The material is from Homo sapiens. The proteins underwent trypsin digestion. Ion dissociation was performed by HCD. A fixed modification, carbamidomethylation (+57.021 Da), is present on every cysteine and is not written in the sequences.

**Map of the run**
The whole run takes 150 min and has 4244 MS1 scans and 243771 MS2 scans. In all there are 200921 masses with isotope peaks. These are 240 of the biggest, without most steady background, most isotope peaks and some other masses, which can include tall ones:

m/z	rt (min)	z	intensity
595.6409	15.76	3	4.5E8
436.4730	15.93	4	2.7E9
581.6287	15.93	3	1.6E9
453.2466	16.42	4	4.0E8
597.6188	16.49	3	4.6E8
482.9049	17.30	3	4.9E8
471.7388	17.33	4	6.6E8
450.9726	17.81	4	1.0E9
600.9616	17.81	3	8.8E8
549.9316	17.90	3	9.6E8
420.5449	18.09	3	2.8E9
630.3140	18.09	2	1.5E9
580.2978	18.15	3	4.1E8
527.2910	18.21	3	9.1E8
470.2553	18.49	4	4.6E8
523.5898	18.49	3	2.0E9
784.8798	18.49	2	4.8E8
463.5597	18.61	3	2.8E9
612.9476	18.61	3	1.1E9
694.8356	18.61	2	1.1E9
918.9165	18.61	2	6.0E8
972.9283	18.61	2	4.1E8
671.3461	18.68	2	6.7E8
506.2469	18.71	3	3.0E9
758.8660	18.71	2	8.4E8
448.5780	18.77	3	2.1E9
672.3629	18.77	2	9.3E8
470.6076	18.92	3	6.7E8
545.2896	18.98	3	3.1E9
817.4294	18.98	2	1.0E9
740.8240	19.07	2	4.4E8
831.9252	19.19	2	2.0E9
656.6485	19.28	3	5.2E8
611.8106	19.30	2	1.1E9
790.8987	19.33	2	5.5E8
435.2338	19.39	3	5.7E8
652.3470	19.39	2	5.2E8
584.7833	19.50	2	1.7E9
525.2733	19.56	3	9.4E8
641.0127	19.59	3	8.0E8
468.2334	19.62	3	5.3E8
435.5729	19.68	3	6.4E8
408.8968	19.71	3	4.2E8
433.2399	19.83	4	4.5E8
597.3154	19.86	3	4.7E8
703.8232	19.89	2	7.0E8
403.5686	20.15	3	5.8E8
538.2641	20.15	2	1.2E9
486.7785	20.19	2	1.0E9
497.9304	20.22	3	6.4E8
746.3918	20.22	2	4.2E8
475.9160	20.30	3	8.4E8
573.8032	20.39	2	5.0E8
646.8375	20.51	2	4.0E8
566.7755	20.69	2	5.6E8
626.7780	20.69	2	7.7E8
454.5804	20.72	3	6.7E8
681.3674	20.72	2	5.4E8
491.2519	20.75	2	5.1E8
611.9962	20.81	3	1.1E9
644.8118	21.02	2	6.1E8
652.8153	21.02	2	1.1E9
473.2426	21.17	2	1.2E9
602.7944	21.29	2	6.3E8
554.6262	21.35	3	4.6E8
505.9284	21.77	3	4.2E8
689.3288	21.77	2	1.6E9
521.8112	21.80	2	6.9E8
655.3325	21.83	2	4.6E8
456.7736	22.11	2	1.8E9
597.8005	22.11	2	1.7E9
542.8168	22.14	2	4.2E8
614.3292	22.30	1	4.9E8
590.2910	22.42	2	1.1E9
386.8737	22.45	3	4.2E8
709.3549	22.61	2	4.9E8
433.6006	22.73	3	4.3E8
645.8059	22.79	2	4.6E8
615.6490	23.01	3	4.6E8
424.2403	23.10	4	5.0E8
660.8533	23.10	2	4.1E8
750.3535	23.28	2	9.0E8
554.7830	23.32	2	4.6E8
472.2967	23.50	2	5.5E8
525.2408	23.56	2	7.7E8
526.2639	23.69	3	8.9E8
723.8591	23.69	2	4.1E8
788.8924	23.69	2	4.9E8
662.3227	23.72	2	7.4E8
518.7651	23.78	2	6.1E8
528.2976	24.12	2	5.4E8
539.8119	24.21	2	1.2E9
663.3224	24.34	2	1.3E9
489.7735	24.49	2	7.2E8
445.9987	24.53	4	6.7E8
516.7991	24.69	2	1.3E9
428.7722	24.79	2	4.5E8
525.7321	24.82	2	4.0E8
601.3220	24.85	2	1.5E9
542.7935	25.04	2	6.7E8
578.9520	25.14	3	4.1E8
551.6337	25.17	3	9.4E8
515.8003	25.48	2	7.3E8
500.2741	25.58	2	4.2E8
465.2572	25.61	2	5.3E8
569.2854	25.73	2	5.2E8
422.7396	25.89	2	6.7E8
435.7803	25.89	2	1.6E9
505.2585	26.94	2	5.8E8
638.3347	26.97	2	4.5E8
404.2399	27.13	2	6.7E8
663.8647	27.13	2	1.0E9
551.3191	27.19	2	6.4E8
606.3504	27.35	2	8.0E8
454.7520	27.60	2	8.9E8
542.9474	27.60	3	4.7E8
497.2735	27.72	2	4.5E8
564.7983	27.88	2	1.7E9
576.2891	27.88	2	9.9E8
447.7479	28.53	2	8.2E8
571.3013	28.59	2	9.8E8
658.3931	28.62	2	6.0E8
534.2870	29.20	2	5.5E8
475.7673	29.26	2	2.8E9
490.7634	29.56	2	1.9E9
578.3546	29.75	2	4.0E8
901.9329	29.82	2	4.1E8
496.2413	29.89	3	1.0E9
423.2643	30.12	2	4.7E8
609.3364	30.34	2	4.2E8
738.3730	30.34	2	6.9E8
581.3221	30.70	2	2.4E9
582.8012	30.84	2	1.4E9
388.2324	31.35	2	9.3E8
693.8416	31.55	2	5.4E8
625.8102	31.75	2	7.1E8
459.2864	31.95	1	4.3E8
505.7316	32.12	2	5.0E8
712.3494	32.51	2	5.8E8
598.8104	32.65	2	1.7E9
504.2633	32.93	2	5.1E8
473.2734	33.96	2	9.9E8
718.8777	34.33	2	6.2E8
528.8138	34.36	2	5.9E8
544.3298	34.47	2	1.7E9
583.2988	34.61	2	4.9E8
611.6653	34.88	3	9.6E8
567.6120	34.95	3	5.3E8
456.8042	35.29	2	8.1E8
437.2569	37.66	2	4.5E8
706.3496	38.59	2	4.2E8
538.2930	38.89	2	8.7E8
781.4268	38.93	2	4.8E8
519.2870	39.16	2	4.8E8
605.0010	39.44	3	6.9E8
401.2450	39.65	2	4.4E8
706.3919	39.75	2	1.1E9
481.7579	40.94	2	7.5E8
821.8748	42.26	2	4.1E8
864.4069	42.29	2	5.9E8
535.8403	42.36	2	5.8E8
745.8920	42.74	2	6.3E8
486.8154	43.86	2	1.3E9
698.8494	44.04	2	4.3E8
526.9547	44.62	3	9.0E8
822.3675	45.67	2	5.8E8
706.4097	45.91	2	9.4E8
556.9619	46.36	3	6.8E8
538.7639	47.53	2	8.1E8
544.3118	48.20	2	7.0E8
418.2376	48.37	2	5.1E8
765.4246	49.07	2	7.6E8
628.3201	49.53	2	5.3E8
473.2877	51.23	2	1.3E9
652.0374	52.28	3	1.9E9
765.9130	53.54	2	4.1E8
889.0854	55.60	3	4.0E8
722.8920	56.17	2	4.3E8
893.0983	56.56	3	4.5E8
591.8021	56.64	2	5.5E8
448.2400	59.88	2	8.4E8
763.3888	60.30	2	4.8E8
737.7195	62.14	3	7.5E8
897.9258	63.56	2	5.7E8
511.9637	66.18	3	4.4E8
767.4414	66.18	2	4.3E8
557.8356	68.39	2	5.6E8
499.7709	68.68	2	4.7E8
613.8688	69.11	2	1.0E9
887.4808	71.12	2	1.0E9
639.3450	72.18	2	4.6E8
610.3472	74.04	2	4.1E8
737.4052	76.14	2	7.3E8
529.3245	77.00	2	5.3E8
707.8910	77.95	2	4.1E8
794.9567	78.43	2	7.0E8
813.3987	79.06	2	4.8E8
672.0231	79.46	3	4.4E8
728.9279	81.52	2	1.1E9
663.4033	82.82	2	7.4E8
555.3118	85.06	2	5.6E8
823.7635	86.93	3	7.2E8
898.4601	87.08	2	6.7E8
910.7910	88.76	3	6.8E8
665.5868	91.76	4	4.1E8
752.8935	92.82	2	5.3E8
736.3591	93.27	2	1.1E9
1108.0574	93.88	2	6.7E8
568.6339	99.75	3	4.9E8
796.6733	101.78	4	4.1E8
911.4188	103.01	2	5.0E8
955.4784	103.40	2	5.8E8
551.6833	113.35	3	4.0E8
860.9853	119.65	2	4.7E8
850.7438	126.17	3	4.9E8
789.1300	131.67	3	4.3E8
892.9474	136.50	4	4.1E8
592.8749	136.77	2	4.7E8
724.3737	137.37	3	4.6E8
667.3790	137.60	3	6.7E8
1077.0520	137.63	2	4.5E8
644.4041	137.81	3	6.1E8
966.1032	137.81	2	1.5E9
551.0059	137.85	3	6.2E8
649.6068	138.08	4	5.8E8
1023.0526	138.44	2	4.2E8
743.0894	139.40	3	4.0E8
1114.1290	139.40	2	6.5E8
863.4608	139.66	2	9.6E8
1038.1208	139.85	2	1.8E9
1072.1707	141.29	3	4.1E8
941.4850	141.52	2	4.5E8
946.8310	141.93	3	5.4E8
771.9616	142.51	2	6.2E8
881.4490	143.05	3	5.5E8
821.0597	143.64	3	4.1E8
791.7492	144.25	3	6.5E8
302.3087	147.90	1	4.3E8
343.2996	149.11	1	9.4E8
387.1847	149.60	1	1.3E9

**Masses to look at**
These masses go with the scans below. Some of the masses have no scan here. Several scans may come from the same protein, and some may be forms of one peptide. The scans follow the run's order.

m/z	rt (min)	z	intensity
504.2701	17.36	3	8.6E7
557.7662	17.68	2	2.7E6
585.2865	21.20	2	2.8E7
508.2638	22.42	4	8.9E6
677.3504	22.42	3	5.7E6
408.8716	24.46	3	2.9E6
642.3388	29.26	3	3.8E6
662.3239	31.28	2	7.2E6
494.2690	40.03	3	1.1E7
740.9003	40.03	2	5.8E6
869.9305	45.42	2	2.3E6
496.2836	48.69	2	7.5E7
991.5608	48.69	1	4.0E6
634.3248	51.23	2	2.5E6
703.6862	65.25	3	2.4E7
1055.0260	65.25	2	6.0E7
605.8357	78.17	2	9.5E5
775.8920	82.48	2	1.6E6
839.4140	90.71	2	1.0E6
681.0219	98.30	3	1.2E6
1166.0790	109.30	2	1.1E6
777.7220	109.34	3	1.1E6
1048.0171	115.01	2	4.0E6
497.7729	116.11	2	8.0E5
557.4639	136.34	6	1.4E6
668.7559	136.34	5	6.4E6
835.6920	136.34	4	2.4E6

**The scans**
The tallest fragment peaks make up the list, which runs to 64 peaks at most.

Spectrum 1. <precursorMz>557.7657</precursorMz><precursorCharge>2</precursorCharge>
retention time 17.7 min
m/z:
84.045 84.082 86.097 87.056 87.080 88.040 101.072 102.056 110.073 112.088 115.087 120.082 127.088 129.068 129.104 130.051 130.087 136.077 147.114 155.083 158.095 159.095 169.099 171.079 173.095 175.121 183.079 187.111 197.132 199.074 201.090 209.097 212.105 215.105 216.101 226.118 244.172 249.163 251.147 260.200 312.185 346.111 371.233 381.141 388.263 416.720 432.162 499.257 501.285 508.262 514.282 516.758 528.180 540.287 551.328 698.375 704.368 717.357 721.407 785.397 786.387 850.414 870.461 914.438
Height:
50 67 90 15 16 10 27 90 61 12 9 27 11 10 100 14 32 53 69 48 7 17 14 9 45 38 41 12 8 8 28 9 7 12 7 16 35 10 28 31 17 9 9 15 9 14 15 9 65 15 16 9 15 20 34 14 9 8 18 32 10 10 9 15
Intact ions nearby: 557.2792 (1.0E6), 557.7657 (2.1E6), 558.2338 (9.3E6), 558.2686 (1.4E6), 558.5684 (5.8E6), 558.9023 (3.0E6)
Fragment annotation: 84.045 -> E-18 immonium; 84.082 -> K-17 immonium; 86.097 -> L/I immonium; 101.072 -> Q immonium; 102.056 -> a1; 129.104 -> y1-18; 130.087 -> y1-17; 136.077 -> Y immonium; 147.114 -> y1; 173.095 -> a2; 183.079 -> b2-18; 201.090 -> b2; 260.200 -> y2; 371.233 -> y3-17; 388.263 -> y3; 551.328 -> y4; 698.375 -> y5; 785.397 -> y6; 914.438 -> y7
Peptide call: EAESM[+15.9949]YQIK, probability 99%

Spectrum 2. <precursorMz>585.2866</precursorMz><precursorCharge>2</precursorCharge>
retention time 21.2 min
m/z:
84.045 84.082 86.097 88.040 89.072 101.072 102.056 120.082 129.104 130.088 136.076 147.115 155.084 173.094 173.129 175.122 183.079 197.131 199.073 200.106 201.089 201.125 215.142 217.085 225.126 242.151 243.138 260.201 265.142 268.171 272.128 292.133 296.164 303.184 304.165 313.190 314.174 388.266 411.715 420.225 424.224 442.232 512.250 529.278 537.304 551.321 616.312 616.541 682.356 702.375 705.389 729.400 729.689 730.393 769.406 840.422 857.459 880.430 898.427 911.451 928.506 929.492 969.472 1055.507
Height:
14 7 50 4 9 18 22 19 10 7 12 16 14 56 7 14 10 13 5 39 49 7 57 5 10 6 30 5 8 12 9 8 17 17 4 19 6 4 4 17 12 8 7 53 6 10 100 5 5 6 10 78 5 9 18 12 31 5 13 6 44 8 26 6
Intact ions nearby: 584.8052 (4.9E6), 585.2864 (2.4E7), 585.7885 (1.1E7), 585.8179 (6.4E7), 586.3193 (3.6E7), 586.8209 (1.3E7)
Compared with scan 1, the neutral mass is about 55.04 Da heavier. Recurring here: that scan's y1, y2, y3 and y4. Shifted by that mass: scan 1's y7 to 969.472 (y8 here).
Fragment annotation: 84.045 -> E-18 immonium; 84.082 -> K-17 immonium; 86.097 -> L/I immonium; 101.072 -> Q immonium; 102.056 -> E immonium; 129.104 -> y1-18; 130.088 -> y1-17; 136.076 -> Y immonium; 147.115 -> y1; 173.094 -> a2; 183.079 -> b2-18; 201.089 -> b2; 260.201 -> y2; 272.128 -> b3; 388.266 -> y3; 551.321 -> y4; 682.356 -> y5; 769.406 -> y6; 880.430 -> y7-18; 898.427 -> y7; 969.472 -> y8
Peptide call: AEAESMYQIK, probability 99%

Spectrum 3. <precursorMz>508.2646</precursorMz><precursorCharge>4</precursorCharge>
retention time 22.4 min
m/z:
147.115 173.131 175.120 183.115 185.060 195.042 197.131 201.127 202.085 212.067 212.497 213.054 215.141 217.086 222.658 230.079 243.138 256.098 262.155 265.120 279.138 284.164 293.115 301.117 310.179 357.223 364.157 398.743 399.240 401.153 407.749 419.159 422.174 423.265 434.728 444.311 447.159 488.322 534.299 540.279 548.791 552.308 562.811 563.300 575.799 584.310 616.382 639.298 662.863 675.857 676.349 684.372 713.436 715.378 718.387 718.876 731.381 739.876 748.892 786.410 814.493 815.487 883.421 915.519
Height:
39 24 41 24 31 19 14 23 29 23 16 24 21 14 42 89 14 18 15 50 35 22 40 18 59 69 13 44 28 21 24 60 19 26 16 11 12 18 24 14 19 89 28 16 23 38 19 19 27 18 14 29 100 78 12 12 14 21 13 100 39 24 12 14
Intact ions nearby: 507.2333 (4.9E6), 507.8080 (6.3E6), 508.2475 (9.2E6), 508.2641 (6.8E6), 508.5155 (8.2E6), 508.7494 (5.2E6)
Fragment annotation: 175.120 -> y1; 222.658 -> y3^2; 265.120 -> a2; 293.115 -> b2; 434.728 -> y7^2; 444.311 -> y3; 540.279 -> y9-17^2; 548.791 -> y9^2; 575.799 -> y10-17^2; 584.310 -> y10^2; 675.857 -> y12-17^2; 684.372 -> y12^2; 731.381 -> y6; 739.876 -> y13-17^2
Peptide call: YEELQSLAGK[+43.0058]HGDDLRR, probability 85%

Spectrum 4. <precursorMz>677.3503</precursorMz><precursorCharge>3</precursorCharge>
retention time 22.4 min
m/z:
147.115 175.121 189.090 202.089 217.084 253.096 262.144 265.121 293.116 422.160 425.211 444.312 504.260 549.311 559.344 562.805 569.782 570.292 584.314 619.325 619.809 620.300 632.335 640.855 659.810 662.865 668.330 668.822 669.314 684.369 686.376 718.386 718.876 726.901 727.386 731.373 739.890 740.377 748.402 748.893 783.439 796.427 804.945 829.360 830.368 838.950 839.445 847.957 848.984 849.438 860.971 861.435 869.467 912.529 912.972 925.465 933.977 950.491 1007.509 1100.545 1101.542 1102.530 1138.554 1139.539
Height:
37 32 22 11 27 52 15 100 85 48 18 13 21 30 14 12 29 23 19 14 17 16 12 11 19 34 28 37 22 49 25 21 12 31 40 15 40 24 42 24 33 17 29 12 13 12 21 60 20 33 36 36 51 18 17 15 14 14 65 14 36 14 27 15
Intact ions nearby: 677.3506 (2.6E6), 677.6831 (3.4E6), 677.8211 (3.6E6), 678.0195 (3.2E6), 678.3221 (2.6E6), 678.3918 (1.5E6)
Same neutral mass as scan 3, in a different charge state and at about the same time. Recurring here: that scan's b2, y1, y3, y10^2 and y12^2.
Fragment annotation: 175.121 -> y1; 265.121 -> a2; 293.116 -> b2; 422.160 -> b3; 444.312 -> y3; 559.344 -> y4; 584.314 -> y10^2; 632.335 -> y11-17^2; 640.855 -> y11^2; 684.369 -> y12^2; 739.890 -> y13-17^2; 748.402 -> y13^2; 796.427 -> y14-17^2; 804.945 -> y14^2; 869.467 -> y15^2; 925.465 -> y16-17^2; 933.977 -> y16^2
Peptide call: YEELQSLAGK[+43.0058]HGDDLRR, probability 80%

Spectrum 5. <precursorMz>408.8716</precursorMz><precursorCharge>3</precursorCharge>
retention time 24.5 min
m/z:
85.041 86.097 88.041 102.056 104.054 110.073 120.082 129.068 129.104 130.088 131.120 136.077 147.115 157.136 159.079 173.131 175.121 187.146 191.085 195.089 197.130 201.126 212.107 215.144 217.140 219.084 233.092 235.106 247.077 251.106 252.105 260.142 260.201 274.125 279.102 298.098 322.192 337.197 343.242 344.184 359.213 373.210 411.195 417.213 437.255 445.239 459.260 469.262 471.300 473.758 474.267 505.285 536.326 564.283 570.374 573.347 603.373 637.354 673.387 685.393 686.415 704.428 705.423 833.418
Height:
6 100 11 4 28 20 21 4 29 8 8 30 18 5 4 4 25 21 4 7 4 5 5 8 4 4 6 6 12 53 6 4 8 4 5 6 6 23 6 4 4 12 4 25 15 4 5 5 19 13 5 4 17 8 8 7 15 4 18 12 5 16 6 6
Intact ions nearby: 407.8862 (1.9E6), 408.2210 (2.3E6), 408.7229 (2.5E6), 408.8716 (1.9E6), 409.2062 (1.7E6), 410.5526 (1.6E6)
Fragment annotation: 86.097 -> L/I immonium; 88.041 -> a1; 110.073 -> H immonium; 136.077 -> Y immonium; 175.121 -> y1; 251.106 -> a2; 274.125 -> internal LC; 279.102 -> b2; 337.197 -> y5^2; 417.213 -> y6^2; 437.255 -> y3; 473.758 -> y7^2; 536.326 -> y4; 673.387 -> y5; 833.418 -> y6
Peptide call: DYLCHVYVR, probability 99%

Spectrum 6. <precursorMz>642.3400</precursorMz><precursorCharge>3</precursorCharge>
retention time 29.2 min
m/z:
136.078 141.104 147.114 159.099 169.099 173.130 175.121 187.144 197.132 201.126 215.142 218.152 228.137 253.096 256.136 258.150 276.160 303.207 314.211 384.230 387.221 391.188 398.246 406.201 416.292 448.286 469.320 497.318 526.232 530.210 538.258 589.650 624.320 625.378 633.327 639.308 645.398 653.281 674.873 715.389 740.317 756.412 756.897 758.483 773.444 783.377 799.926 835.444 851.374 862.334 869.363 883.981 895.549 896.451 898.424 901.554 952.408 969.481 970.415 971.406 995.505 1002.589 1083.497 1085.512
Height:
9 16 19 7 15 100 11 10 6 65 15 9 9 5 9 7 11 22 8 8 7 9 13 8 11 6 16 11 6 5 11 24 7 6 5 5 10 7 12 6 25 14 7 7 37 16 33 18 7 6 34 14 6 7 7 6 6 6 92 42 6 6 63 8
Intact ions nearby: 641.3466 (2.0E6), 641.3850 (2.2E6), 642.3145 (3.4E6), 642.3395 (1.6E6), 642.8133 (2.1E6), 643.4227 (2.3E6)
Fragment annotation: 136.078 -> Y immonium; 175.121 -> y1; 228.137 -> a3; 256.136 -> b3; 387.221 -> y7^2; 589.650 -> y17^3; 674.873 -> y13^2; 756.412 -> y14^2; 773.444 -> y7; 799.926 -> y15^2; 835.444 -> y16^2; 883.981 -> y17^2; 1002.589 -> y9
Peptide call: SAPASYGSTTTKPMGLLSR, probability 90%

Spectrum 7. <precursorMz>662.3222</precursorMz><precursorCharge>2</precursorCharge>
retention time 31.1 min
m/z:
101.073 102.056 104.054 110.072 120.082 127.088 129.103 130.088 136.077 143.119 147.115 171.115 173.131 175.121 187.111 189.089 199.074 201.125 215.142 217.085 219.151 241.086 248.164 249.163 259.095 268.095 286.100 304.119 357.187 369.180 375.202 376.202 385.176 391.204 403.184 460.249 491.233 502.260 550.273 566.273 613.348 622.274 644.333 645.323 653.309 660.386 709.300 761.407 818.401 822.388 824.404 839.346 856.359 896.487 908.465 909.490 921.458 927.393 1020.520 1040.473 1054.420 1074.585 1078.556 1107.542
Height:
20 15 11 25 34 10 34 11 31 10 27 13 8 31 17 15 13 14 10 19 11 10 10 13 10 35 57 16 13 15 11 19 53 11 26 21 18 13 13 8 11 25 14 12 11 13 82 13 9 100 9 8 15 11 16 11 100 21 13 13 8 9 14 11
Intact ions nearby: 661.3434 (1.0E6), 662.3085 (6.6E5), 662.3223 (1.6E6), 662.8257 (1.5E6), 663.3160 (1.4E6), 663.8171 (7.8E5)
Fragment annotation: 104.054 -> M immonium; 173.131 -> internal LS-28; 175.121 -> y1; 187.111 -> internal SV; 189.089 -> a2; 199.074 -> b2-18; 201.125 -> internal LS; 217.085 -> b2; 286.100 -> b3-18; 304.119 -> b3; 376.202 -> y3; 385.176 -> b4-18; 403.184 -> b4; 491.233 -> y4; 502.260 -> b5; 622.274 -> y5; 653.309 -> precursor-18^2; 709.300 -> y6; 822.388 -> y7; 921.458 -> y8; 1020.520 -> y9; 1107.542 -> y10
Peptide call: DTSVVLSMDNSR, probability 99%

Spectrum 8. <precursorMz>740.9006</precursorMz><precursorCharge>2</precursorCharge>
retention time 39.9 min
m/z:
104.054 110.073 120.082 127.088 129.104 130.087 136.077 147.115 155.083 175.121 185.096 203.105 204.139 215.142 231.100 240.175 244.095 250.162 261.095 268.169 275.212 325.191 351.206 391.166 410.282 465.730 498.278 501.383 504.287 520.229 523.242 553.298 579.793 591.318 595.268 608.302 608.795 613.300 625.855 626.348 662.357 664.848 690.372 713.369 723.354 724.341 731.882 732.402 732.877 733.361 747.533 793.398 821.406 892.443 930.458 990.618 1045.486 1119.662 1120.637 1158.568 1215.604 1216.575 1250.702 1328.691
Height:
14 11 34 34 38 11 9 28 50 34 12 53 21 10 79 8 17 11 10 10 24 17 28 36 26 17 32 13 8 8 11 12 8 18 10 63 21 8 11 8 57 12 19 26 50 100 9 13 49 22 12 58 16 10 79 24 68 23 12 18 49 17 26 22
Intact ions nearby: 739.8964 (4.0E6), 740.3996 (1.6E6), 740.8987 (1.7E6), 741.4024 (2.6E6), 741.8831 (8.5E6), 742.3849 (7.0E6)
Fragment annotation: 104.054 -> M immonium; 120.082 -> F immonium; 129.104 -> y1-18; 130.087 -> y1-17; 147.115 -> y1; 203.105 -> a2; 231.100 -> b2; 275.212 -> y2; 391.166 -> internal NEF; 501.383 -> y4; 625.855 -> y10^2; 690.372 -> y11^2; 731.882 -> precursor-18^2; 747.533 -> y6; 990.618 -> y8; 1119.662 -> y9; 1250.702 -> y10
Peptide call: TEMENEFVLIKK, probability 99%

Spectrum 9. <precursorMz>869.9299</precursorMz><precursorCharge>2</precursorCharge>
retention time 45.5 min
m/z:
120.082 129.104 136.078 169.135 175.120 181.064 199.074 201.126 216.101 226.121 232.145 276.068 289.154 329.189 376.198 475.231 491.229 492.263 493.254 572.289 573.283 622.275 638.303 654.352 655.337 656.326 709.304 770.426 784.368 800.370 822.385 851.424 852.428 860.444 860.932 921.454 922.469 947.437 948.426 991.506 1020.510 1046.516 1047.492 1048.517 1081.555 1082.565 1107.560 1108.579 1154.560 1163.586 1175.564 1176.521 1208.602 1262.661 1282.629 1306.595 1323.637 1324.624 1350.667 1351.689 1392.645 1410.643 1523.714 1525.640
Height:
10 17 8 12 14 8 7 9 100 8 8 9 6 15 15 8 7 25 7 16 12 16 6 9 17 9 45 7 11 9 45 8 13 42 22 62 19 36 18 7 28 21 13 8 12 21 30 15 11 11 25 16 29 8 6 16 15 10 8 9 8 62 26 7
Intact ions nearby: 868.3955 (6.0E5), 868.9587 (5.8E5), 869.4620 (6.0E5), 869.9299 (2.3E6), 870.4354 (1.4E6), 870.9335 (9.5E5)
Relative to scan 7, this peptide measures about 415.22 Da heavier. Recurring here: that scan's y3, y4, y5, y6, y7, y8, y9 and y10.
Fragment annotation: 175.120 -> y1; 199.074 -> b2-17; 201.126 -> internal IS; 216.101 -> b2; 329.189 -> b3; 376.198 -> y3; 491.229 -> y4; 622.275 -> y5; 709.304 -> y6; 822.385 -> y7; 860.932 -> precursor-18^2; 921.454 -> y8; 1020.510 -> y9; 1107.560 -> y10; 1208.602 -> y11; 1306.595 -> y12-17; 1323.637 -> y12; 1392.645 -> y13-18; 1410.643 -> y13
Peptide call: SQISDTSVVLSMDNSR, probability 99%

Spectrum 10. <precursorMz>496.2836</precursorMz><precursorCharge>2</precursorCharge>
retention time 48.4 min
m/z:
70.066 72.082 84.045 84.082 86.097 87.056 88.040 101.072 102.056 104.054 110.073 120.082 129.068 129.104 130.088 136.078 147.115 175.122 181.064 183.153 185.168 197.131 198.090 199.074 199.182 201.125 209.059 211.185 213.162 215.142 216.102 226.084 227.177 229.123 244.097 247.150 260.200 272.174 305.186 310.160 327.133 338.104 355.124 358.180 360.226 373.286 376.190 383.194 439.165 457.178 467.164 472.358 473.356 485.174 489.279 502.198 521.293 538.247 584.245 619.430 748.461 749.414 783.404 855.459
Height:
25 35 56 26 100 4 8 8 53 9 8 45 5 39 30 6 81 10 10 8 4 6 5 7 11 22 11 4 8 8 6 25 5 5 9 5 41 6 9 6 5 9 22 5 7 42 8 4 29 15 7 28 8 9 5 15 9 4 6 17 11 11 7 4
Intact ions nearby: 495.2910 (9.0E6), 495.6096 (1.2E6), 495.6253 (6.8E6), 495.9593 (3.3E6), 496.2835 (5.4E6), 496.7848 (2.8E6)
Fragment annotation: 72.082 -> V immonium; 84.045 -> E-18 immonium; 84.082 -> K-17 immonium; 86.097 -> L/I immonium; 87.056 -> N immonium; 102.056 -> a1; 120.082 -> F immonium; 129.104 -> y1-18; 130.088 -> y1-17; 147.115 -> y1; 185.168 -> internal VL-28; 199.182 -> internal LI-28; 213.162 -> internal VL; 216.102 -> a2; 226.084 -> b2-18; 227.177 -> internal LI; 244.097 -> b2; 260.200 -> y2; 355.124 -> b3-18; 358.180 -> internal EFV-18; 373.286 -> y3; 376.190 -> internal EFV; 472.358 -> y4; 489.279 -> internal EFVL; 502.198 -> b4-18; 619.430 -> y5; 748.461 -> y6
Peptide call: ENEFVLIK, probability 98%

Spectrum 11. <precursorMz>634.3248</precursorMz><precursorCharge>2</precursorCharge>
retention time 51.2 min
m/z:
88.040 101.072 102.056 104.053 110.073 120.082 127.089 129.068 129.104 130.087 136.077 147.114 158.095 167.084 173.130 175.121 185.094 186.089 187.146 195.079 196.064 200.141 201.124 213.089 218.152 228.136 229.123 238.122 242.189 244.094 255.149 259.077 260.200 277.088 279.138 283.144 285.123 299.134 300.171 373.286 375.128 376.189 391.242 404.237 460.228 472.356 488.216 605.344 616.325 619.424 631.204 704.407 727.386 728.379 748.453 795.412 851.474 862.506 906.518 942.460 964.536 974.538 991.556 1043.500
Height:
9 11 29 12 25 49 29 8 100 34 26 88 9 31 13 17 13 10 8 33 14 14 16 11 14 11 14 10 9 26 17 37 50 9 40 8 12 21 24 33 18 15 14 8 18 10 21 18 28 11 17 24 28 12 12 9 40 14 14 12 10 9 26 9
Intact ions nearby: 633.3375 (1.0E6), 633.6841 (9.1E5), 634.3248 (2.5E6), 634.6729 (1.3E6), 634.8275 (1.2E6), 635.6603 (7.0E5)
Compared with scan 10, the neutral mass is about 276.08 Da heavier. Shared peaks include that scan's y1, y2, y3, y4 and y5.
Fragment annotation: 102.056 -> a1; 104.053 -> M immonium; 120.082 -> F immonium; 129.104 -> y1-18; 130.087 -> y1-17; 147.114 -> y1; 213.089 -> b2-64; 242.189 -> y2-18; 259.077 -> b2-18; 260.200 -> y2; 277.088 -> b2; 373.286 -> y3; 376.189 -> internal EFV; 472.356 -> y4; 619.424 -> y5; 631.204 -> b5-18; 862.506 -> y7; 974.538 -> y8-17; 991.556 -> y8
Peptide call: EM[+15.9949]ENEFVLIK, probability 99%

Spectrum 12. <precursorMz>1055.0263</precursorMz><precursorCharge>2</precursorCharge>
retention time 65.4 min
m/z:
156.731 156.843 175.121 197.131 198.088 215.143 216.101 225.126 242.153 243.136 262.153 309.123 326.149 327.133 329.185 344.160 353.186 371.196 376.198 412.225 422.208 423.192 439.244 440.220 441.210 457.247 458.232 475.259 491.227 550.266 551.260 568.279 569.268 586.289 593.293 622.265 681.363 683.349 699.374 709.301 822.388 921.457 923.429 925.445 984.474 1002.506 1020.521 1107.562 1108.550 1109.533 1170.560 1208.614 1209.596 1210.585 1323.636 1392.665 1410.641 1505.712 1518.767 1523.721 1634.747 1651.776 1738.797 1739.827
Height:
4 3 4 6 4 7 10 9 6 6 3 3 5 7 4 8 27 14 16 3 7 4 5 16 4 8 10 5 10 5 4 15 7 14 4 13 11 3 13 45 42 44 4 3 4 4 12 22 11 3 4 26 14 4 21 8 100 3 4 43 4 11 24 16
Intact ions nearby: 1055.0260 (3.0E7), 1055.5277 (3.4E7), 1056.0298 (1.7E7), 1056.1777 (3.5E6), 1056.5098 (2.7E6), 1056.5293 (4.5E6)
Relative to scan 9, the neutral mass is about 370.19 Da heavier. Shared peaks include that scan's y5, y6, y7, y8, y9, y10, y11 and y12. Shifted by that mass: scan 9's b2 to 586.289 (b5 here), b3 to 699.374 (b6 here).
Fragment annotation: 175.121 -> y1; 198.088 -> internal QS-18; 215.143 -> a2; 216.101 -> internal QS; 225.126 -> b2-18; 242.153 -> internal LQ; 243.136 -> b2; 262.153 -> y2; 326.149 -> internal QSQ-18; 329.185 -> internal LQS; 344.160 -> internal QSQ; 353.186 -> b3-18; 371.196 -> b3; 376.198 -> y3; 440.220 -> b4-18; 441.210 -> b4-17; 457.247 -> internal LQSQ; 458.232 -> b4; 491.227 -> y4; 568.279 -> b5-18; 569.268 -> b5-17; 586.289 -> b5; 622.265 -> y5; 681.363 -> b6-18; 699.374 -> b6; 709.301 -> y6; 822.388 -> y7; 921.457 -> y8; 925.445 -> y17-17^2; 984.474 -> b9-18; 1002.506 -> y9-18; 1020.521 -> y9; 1107.562 -> y10; 1170.560 -> b11-18; 1208.614 -> y11; 1323.636 -> y12; 1392.665 -> y13-18
Peptide call: ELQSQISDTSVVLSMDNSR, probability 99%

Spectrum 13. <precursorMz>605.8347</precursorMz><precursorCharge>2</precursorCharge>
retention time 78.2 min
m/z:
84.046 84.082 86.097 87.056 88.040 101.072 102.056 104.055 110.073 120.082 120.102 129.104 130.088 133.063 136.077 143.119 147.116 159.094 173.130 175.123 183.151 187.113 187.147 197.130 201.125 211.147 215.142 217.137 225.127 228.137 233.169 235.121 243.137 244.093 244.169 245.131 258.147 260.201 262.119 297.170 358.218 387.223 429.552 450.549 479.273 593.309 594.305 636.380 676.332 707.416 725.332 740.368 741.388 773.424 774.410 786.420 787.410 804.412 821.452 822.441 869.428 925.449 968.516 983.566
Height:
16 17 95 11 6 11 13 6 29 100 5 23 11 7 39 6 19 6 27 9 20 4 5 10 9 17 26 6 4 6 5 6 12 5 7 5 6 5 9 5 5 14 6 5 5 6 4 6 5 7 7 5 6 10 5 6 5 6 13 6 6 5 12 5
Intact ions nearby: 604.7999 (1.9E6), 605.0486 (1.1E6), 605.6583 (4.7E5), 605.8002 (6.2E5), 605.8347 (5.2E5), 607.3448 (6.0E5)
Fragment annotation: 84.046 -> E-18 immonium; 84.082 -> K-17 immonium; 86.097 -> L/I immonium; 87.056 -> N immonium; 101.072 -> Q immonium; 102.056 -> a1; 120.082 -> F immonium; 129.104 -> y1-18; 130.088 -> y1-17; 147.116 -> y1; 215.142 -> a2; 225.127 -> b2-18; 243.137 -> b2; 260.201 -> y2; 636.380 -> y5; 676.332 -> b6; 707.416 -> y6; 804.412 -> y7-17; 821.452 -> y7; 968.516 -> y8
Peptide call: ELFNATQFIK, probability 90%

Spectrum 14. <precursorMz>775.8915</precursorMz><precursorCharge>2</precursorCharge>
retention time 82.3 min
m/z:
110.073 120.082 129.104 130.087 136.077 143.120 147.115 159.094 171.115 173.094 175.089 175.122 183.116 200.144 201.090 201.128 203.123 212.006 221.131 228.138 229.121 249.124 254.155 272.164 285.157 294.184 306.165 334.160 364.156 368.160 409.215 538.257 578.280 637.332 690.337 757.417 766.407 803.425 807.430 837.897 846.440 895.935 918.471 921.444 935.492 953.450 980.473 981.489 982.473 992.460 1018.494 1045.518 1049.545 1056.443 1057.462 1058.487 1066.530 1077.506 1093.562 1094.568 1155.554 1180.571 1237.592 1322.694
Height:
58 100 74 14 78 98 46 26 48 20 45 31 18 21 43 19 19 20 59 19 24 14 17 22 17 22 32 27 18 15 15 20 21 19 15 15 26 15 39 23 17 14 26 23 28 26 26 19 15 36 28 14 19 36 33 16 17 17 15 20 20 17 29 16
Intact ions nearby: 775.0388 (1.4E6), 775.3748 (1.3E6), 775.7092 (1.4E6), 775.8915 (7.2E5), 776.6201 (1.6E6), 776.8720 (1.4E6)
Fragment annotation: 120.082 -> F immonium; 129.104 -> y1-18; 130.087 -> y1-17; 147.115 -> y1; 173.094 -> a2; 201.090 -> b2; 285.157 -> internal LGN; 294.184 -> y2; 409.215 -> y3; 538.257 -> y4; 637.332 -> y5; 807.430 -> y7; 918.471 -> y8-17; 935.492 -> y8; 1066.530 -> y9; 1180.571 -> y10; 1237.592 -> y11
Peptide call: AELGNMQGLVEDFK, probability 99%

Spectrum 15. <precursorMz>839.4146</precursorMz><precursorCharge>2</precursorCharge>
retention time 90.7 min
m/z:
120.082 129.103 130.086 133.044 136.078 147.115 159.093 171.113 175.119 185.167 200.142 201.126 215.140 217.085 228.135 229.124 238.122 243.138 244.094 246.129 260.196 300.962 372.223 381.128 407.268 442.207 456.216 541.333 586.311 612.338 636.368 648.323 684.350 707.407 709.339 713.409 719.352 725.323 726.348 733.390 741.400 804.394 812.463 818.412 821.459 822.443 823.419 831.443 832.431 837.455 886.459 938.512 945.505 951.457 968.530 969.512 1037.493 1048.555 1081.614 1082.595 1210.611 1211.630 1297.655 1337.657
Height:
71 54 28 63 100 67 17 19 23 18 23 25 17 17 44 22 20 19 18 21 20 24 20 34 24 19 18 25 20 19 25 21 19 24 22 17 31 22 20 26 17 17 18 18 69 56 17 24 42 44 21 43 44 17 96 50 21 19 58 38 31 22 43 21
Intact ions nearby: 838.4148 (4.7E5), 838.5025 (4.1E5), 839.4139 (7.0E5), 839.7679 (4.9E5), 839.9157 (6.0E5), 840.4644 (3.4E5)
Relative to scan 13, this peptide measures about 467.16 Da heavier. Shared peaks include that scan's y1, y2, y5, y6, y7 and y8.
Fragment annotation: 120.082 -> F immonium; 129.103 -> y1-18; 130.086 -> y1-17; 133.044 -> C(cam) immonium; 136.078 -> Y immonium; 147.115 -> y1; 260.196 -> y2; 381.128 -> b3; 407.268 -> y3; 636.368 -> y5; 707.407 -> y6; 821.459 -> y7; 968.530 -> y8; 1081.614 -> y9; 1297.655 -> y11
Peptide call: YGCSELFNATQFIK, probability 99%

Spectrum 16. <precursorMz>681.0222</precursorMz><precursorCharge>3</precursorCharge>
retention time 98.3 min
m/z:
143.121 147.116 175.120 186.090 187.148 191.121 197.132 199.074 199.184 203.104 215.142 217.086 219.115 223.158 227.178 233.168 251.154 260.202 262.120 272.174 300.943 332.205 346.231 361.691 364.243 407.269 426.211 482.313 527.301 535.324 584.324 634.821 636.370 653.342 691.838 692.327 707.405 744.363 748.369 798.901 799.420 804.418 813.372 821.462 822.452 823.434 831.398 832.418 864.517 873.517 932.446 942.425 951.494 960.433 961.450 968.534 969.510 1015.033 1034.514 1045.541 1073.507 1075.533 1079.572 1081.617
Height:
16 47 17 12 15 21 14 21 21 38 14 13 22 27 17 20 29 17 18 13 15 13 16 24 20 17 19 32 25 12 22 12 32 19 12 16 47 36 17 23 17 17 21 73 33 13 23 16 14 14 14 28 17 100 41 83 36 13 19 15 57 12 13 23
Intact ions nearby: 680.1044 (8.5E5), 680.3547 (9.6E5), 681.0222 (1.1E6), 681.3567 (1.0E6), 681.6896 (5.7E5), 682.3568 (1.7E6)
Compared with scan 15, this peptide measures about 363.23 Da heavier. The peaks in common include scan 15's y1, y2, y3, y5, y6, y7, y8 and y9. Moved by the same mass: that scan's b3 to 744.363 (b6 here).
Fragment annotation: 147.116 -> y1; 186.090 -> internal NA; 199.184 -> internal IL-28; 223.158 -> a2; 227.178 -> internal IL; 251.154 -> b2; 260.202 -> y2; 262.120 -> internal FN; 346.231 -> b3-18; 364.243 -> b3; 407.269 -> y3; 527.301 -> b4; 535.324 -> y4; 584.324 -> b5; 636.370 -> y5; 707.405 -> y6; 744.363 -> b6; 804.418 -> y7-17; 813.372 -> b7-18; 821.462 -> y7; 831.398 -> b7; 942.425 -> b8-18; 951.494 -> y8-17; 960.433 -> b8; 968.534 -> y8; 1073.507 -> b9; 1081.617 -> y9
Peptide call: HILYGCSELFNATQFIK, probability 99%

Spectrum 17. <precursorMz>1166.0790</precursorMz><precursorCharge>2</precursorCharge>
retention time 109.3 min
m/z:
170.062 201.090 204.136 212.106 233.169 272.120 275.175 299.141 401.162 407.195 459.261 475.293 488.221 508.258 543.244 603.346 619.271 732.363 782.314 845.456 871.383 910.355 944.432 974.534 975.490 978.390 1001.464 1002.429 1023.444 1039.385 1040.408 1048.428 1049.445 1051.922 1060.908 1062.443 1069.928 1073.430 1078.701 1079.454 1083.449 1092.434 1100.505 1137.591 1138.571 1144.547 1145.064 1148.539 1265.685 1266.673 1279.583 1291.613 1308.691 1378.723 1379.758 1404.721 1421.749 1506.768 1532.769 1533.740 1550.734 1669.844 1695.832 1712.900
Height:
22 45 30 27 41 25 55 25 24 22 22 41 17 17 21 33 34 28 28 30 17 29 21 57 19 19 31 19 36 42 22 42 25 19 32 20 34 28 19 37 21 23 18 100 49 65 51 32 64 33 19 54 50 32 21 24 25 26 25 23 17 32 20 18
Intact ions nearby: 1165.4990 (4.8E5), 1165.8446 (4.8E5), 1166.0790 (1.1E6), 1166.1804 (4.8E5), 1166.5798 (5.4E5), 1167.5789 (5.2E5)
Against scan 2, this peptide measures about 1161.58 Da heavier. Shared peaks include that scan's b2 and b3. Shifted by that mass: that scan's y1 to 1308.691 (y11 here), y4 to 1712.900 (y14 here).
Fragment annotation: 201.090 -> b2; 204.136 -> y2; 272.120 -> b3; 275.175 -> y3; 401.162 -> b4; 475.293 -> y5; 603.346 -> y6; 782.314 -> b7; 845.456 -> y8; 910.355 -> b8; 974.534 -> y9; 1023.444 -> b9; 1137.591 -> y10; 1308.691 -> y11; 1404.721 -> y12-17; 1421.749 -> y12; 1532.769 -> y13-17; 1695.832 -> y14-17; 1712.900 -> y14
Peptide call: AEAESMYQIK[+43.0058]YEELQSLAGK, probability 90%

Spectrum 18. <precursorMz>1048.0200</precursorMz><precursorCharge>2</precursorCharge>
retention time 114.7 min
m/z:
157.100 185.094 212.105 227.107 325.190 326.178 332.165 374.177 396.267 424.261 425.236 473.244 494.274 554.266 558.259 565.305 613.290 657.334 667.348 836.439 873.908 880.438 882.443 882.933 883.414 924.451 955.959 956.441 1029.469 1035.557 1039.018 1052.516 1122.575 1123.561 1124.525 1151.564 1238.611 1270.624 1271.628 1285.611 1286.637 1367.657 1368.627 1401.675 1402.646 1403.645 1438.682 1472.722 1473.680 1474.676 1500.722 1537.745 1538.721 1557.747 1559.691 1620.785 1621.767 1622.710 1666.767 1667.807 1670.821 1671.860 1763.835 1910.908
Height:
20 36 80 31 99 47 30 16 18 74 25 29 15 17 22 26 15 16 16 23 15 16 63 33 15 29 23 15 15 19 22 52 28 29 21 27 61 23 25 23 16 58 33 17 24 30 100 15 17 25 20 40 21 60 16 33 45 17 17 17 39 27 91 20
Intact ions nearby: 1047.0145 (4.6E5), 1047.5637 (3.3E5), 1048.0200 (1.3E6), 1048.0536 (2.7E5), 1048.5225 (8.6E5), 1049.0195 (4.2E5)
Fragment annotation: 157.100 -> a2; 185.094 -> b2; 332.165 -> b3; 374.177 -> internal FPE; 473.244 -> internal FPEV; 554.266 -> y4; 558.259 -> b5; 613.290 -> internal PEVAES; 657.334 -> b6; 667.348 -> y5; 873.908 -> y15-17^2; 882.443 -> y15^2; 924.451 -> y7; 955.959 -> y16^2; 1039.018 -> precursor-18^2; 1052.516 -> y8; 1151.564 -> y9; 1238.611 -> y10; 1367.657 -> y11; 1438.682 -> y12; 1537.745 -> y13; 1666.767 -> y14; 1670.821 -> b15; 1763.835 -> y15; 1910.908 -> y16
Peptide call: SPFPEVAESVQQELESYR, probability 99%

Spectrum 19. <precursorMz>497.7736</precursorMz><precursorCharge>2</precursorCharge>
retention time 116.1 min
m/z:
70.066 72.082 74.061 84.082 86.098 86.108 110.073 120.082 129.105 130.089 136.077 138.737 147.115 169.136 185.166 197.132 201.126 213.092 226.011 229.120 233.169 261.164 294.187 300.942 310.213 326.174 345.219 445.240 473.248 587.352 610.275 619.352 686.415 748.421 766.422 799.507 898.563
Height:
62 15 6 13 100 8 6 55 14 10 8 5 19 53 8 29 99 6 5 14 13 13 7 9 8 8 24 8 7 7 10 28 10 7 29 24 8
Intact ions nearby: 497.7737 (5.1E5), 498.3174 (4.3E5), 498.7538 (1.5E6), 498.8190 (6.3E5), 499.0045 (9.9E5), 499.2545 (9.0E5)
Fragment annotation: 70.066 -> P immonium; 84.082 -> K-17 immonium; 86.098 -> L/I immonium; 120.082 -> F immonium; 129.105 -> y1-18; 130.089 -> y1-17; 147.115 -> y1; 201.126 -> a2; 229.120 -> b2; 233.169 -> internal IF-28; 261.164 -> internal IF; 294.187 -> y2; 326.174 -> internal PDL; 473.248 -> b4; 619.352 -> y5; 748.421 -> y6-18; 766.422 -> y6
Peptide call: DIFPDLFK, probability 80%

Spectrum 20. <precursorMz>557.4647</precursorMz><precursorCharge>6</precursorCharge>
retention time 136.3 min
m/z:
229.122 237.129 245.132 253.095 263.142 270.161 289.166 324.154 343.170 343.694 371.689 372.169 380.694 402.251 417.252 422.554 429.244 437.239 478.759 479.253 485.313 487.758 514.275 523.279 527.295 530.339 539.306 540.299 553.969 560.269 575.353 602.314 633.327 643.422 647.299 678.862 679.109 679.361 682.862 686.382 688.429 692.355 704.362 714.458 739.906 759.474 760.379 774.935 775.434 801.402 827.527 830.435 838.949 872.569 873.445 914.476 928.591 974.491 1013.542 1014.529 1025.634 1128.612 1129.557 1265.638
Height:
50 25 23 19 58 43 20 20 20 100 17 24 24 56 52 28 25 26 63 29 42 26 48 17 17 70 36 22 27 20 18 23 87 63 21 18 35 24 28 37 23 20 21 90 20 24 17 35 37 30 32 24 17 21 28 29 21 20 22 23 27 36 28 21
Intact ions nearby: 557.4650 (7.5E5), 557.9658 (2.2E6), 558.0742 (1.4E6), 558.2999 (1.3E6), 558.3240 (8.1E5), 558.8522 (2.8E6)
Fragment annotation: 270.161 -> y4^2; 289.166 -> y2; 343.170 -> b3; 343.694 -> y5^2; 402.251 -> y3; 422.554 -> y10^3; 479.253 -> b9-18^2; 527.295 -> b5; 539.306 -> y4; 633.327 -> y10^2; 682.862 -> y11^2; 686.382 -> y5; 692.355 -> b18^3; 774.935 -> y13^2; 775.434 -> y13^2 iso1; 801.402 -> y6; 830.435 -> y14-17^2; 838.949 -> y14^2; 914.476 -> y7; 1013.542 -> y8; 1265.638 -> y10
Peptide call: NIDLATPLHHTWTYQALVHDVLDFHLNR, probability 90%
Likely also present: HDHAVSLLTAASPTIALLLER, charge 4, m/z 557.82; its peaks: 253.095 -> b2; 643.422 -> y5; 714.458 -> y6; 760.379 -> b7; 928.591 -> y8

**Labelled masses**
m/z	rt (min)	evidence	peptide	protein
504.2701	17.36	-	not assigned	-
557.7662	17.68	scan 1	EAESM[+15.9949]YQIK	KRT8 (or a close relative)
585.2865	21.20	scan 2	AEAESMYQIK	KRT8 (or a close relative)
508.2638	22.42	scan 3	YEELQSLAGK[+43.0058]HGDDLRR	KRT8 (or a close relative)
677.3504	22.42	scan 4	YEELQSLAGK[+43.0058]HGDDLRR (uncertain)	KRT8 (or a close relative), if the peptide is right
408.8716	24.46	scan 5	DYLCHVYVR	YKT6
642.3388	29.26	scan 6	SAPASYGSTTTKPMGLLSR	SCFD1
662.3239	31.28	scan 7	DTSVVLSMDNSR	KRT8 (or a close relative)
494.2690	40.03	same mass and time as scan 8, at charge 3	TEMENEFVLIKK	KRT8 (or a close relative)
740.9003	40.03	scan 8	TEMENEFVLIKK	KRT8 (or a close relative)
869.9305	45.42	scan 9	SQISDTSVVLSMDNSR	KRT8 (or a close relative)
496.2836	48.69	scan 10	ENEFVLIK	KRT8 (or a close relative)
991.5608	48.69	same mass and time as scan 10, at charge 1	ENEFVLIK	KRT8 (or a close relative)
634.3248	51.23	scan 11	EM[+15.9949]ENEFVLIK	KRT8 (or a close relative)
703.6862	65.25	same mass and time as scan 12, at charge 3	ELQSQISDTSVVLSMDNSR	KRT8 (or a close relative)
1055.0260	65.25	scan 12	ELQSQISDTSVVLSMDNSR	KRT8 (or a close relative)
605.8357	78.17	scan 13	ELFNATQFIK	SCFD1
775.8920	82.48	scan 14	AELGNMQGLVEDFK	KRT8 (or a close relative)
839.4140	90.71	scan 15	YGCSELFNATQFIK	SCFD1
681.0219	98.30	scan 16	HILYGCSELFNATQFIK	SCFD1
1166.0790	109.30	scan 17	AEAESMYQIK[+43.0058]YEELQSLAGK	KRT8 (or a close relative)
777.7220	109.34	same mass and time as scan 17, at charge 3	AEAESMYQIK[+43.0058]YEELQSLAGK	KRT8 (or a close relative)
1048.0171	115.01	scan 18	SPFPEVAESVQQELESYR	SCFD1
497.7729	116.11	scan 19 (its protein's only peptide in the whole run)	DIFPDLFK (uncertain)	NSMCE3, if the peptide is right (rests on one peptide)
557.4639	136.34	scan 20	NIDLATPLHHTWTYQALVHDVLDFHLNR	SCFD1
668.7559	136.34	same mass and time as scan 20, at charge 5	NIDLATPLHHTWTYQALVHDVLDFHLNR	SCFD1
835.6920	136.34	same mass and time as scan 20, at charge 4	NIDLATPLHHTWTYQALVHDVLDFHLNR	SCFD1

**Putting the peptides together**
- Scans 1, 2, 3, 7, 8, 9, 10, 11, 12, 14 and 17: 11 peptides of Keratin, type II cytoskeletal 8 (KRT8, P05787). These scans cover residues 163-176, 187-198, 234-252 and 276-302 of its 483 residues. 4 of the peptides could also come from a close relative. Scan 4 may belong here too.
- Scans 6, 13, 15, 16, 18 and 20: 6 peptides of Sec1 family domain-containing protein 1 (SCFD1, Q8WVM8). These scans cover residues 264-291, 332-349, 504-522 and 618-634 of its 642 residues.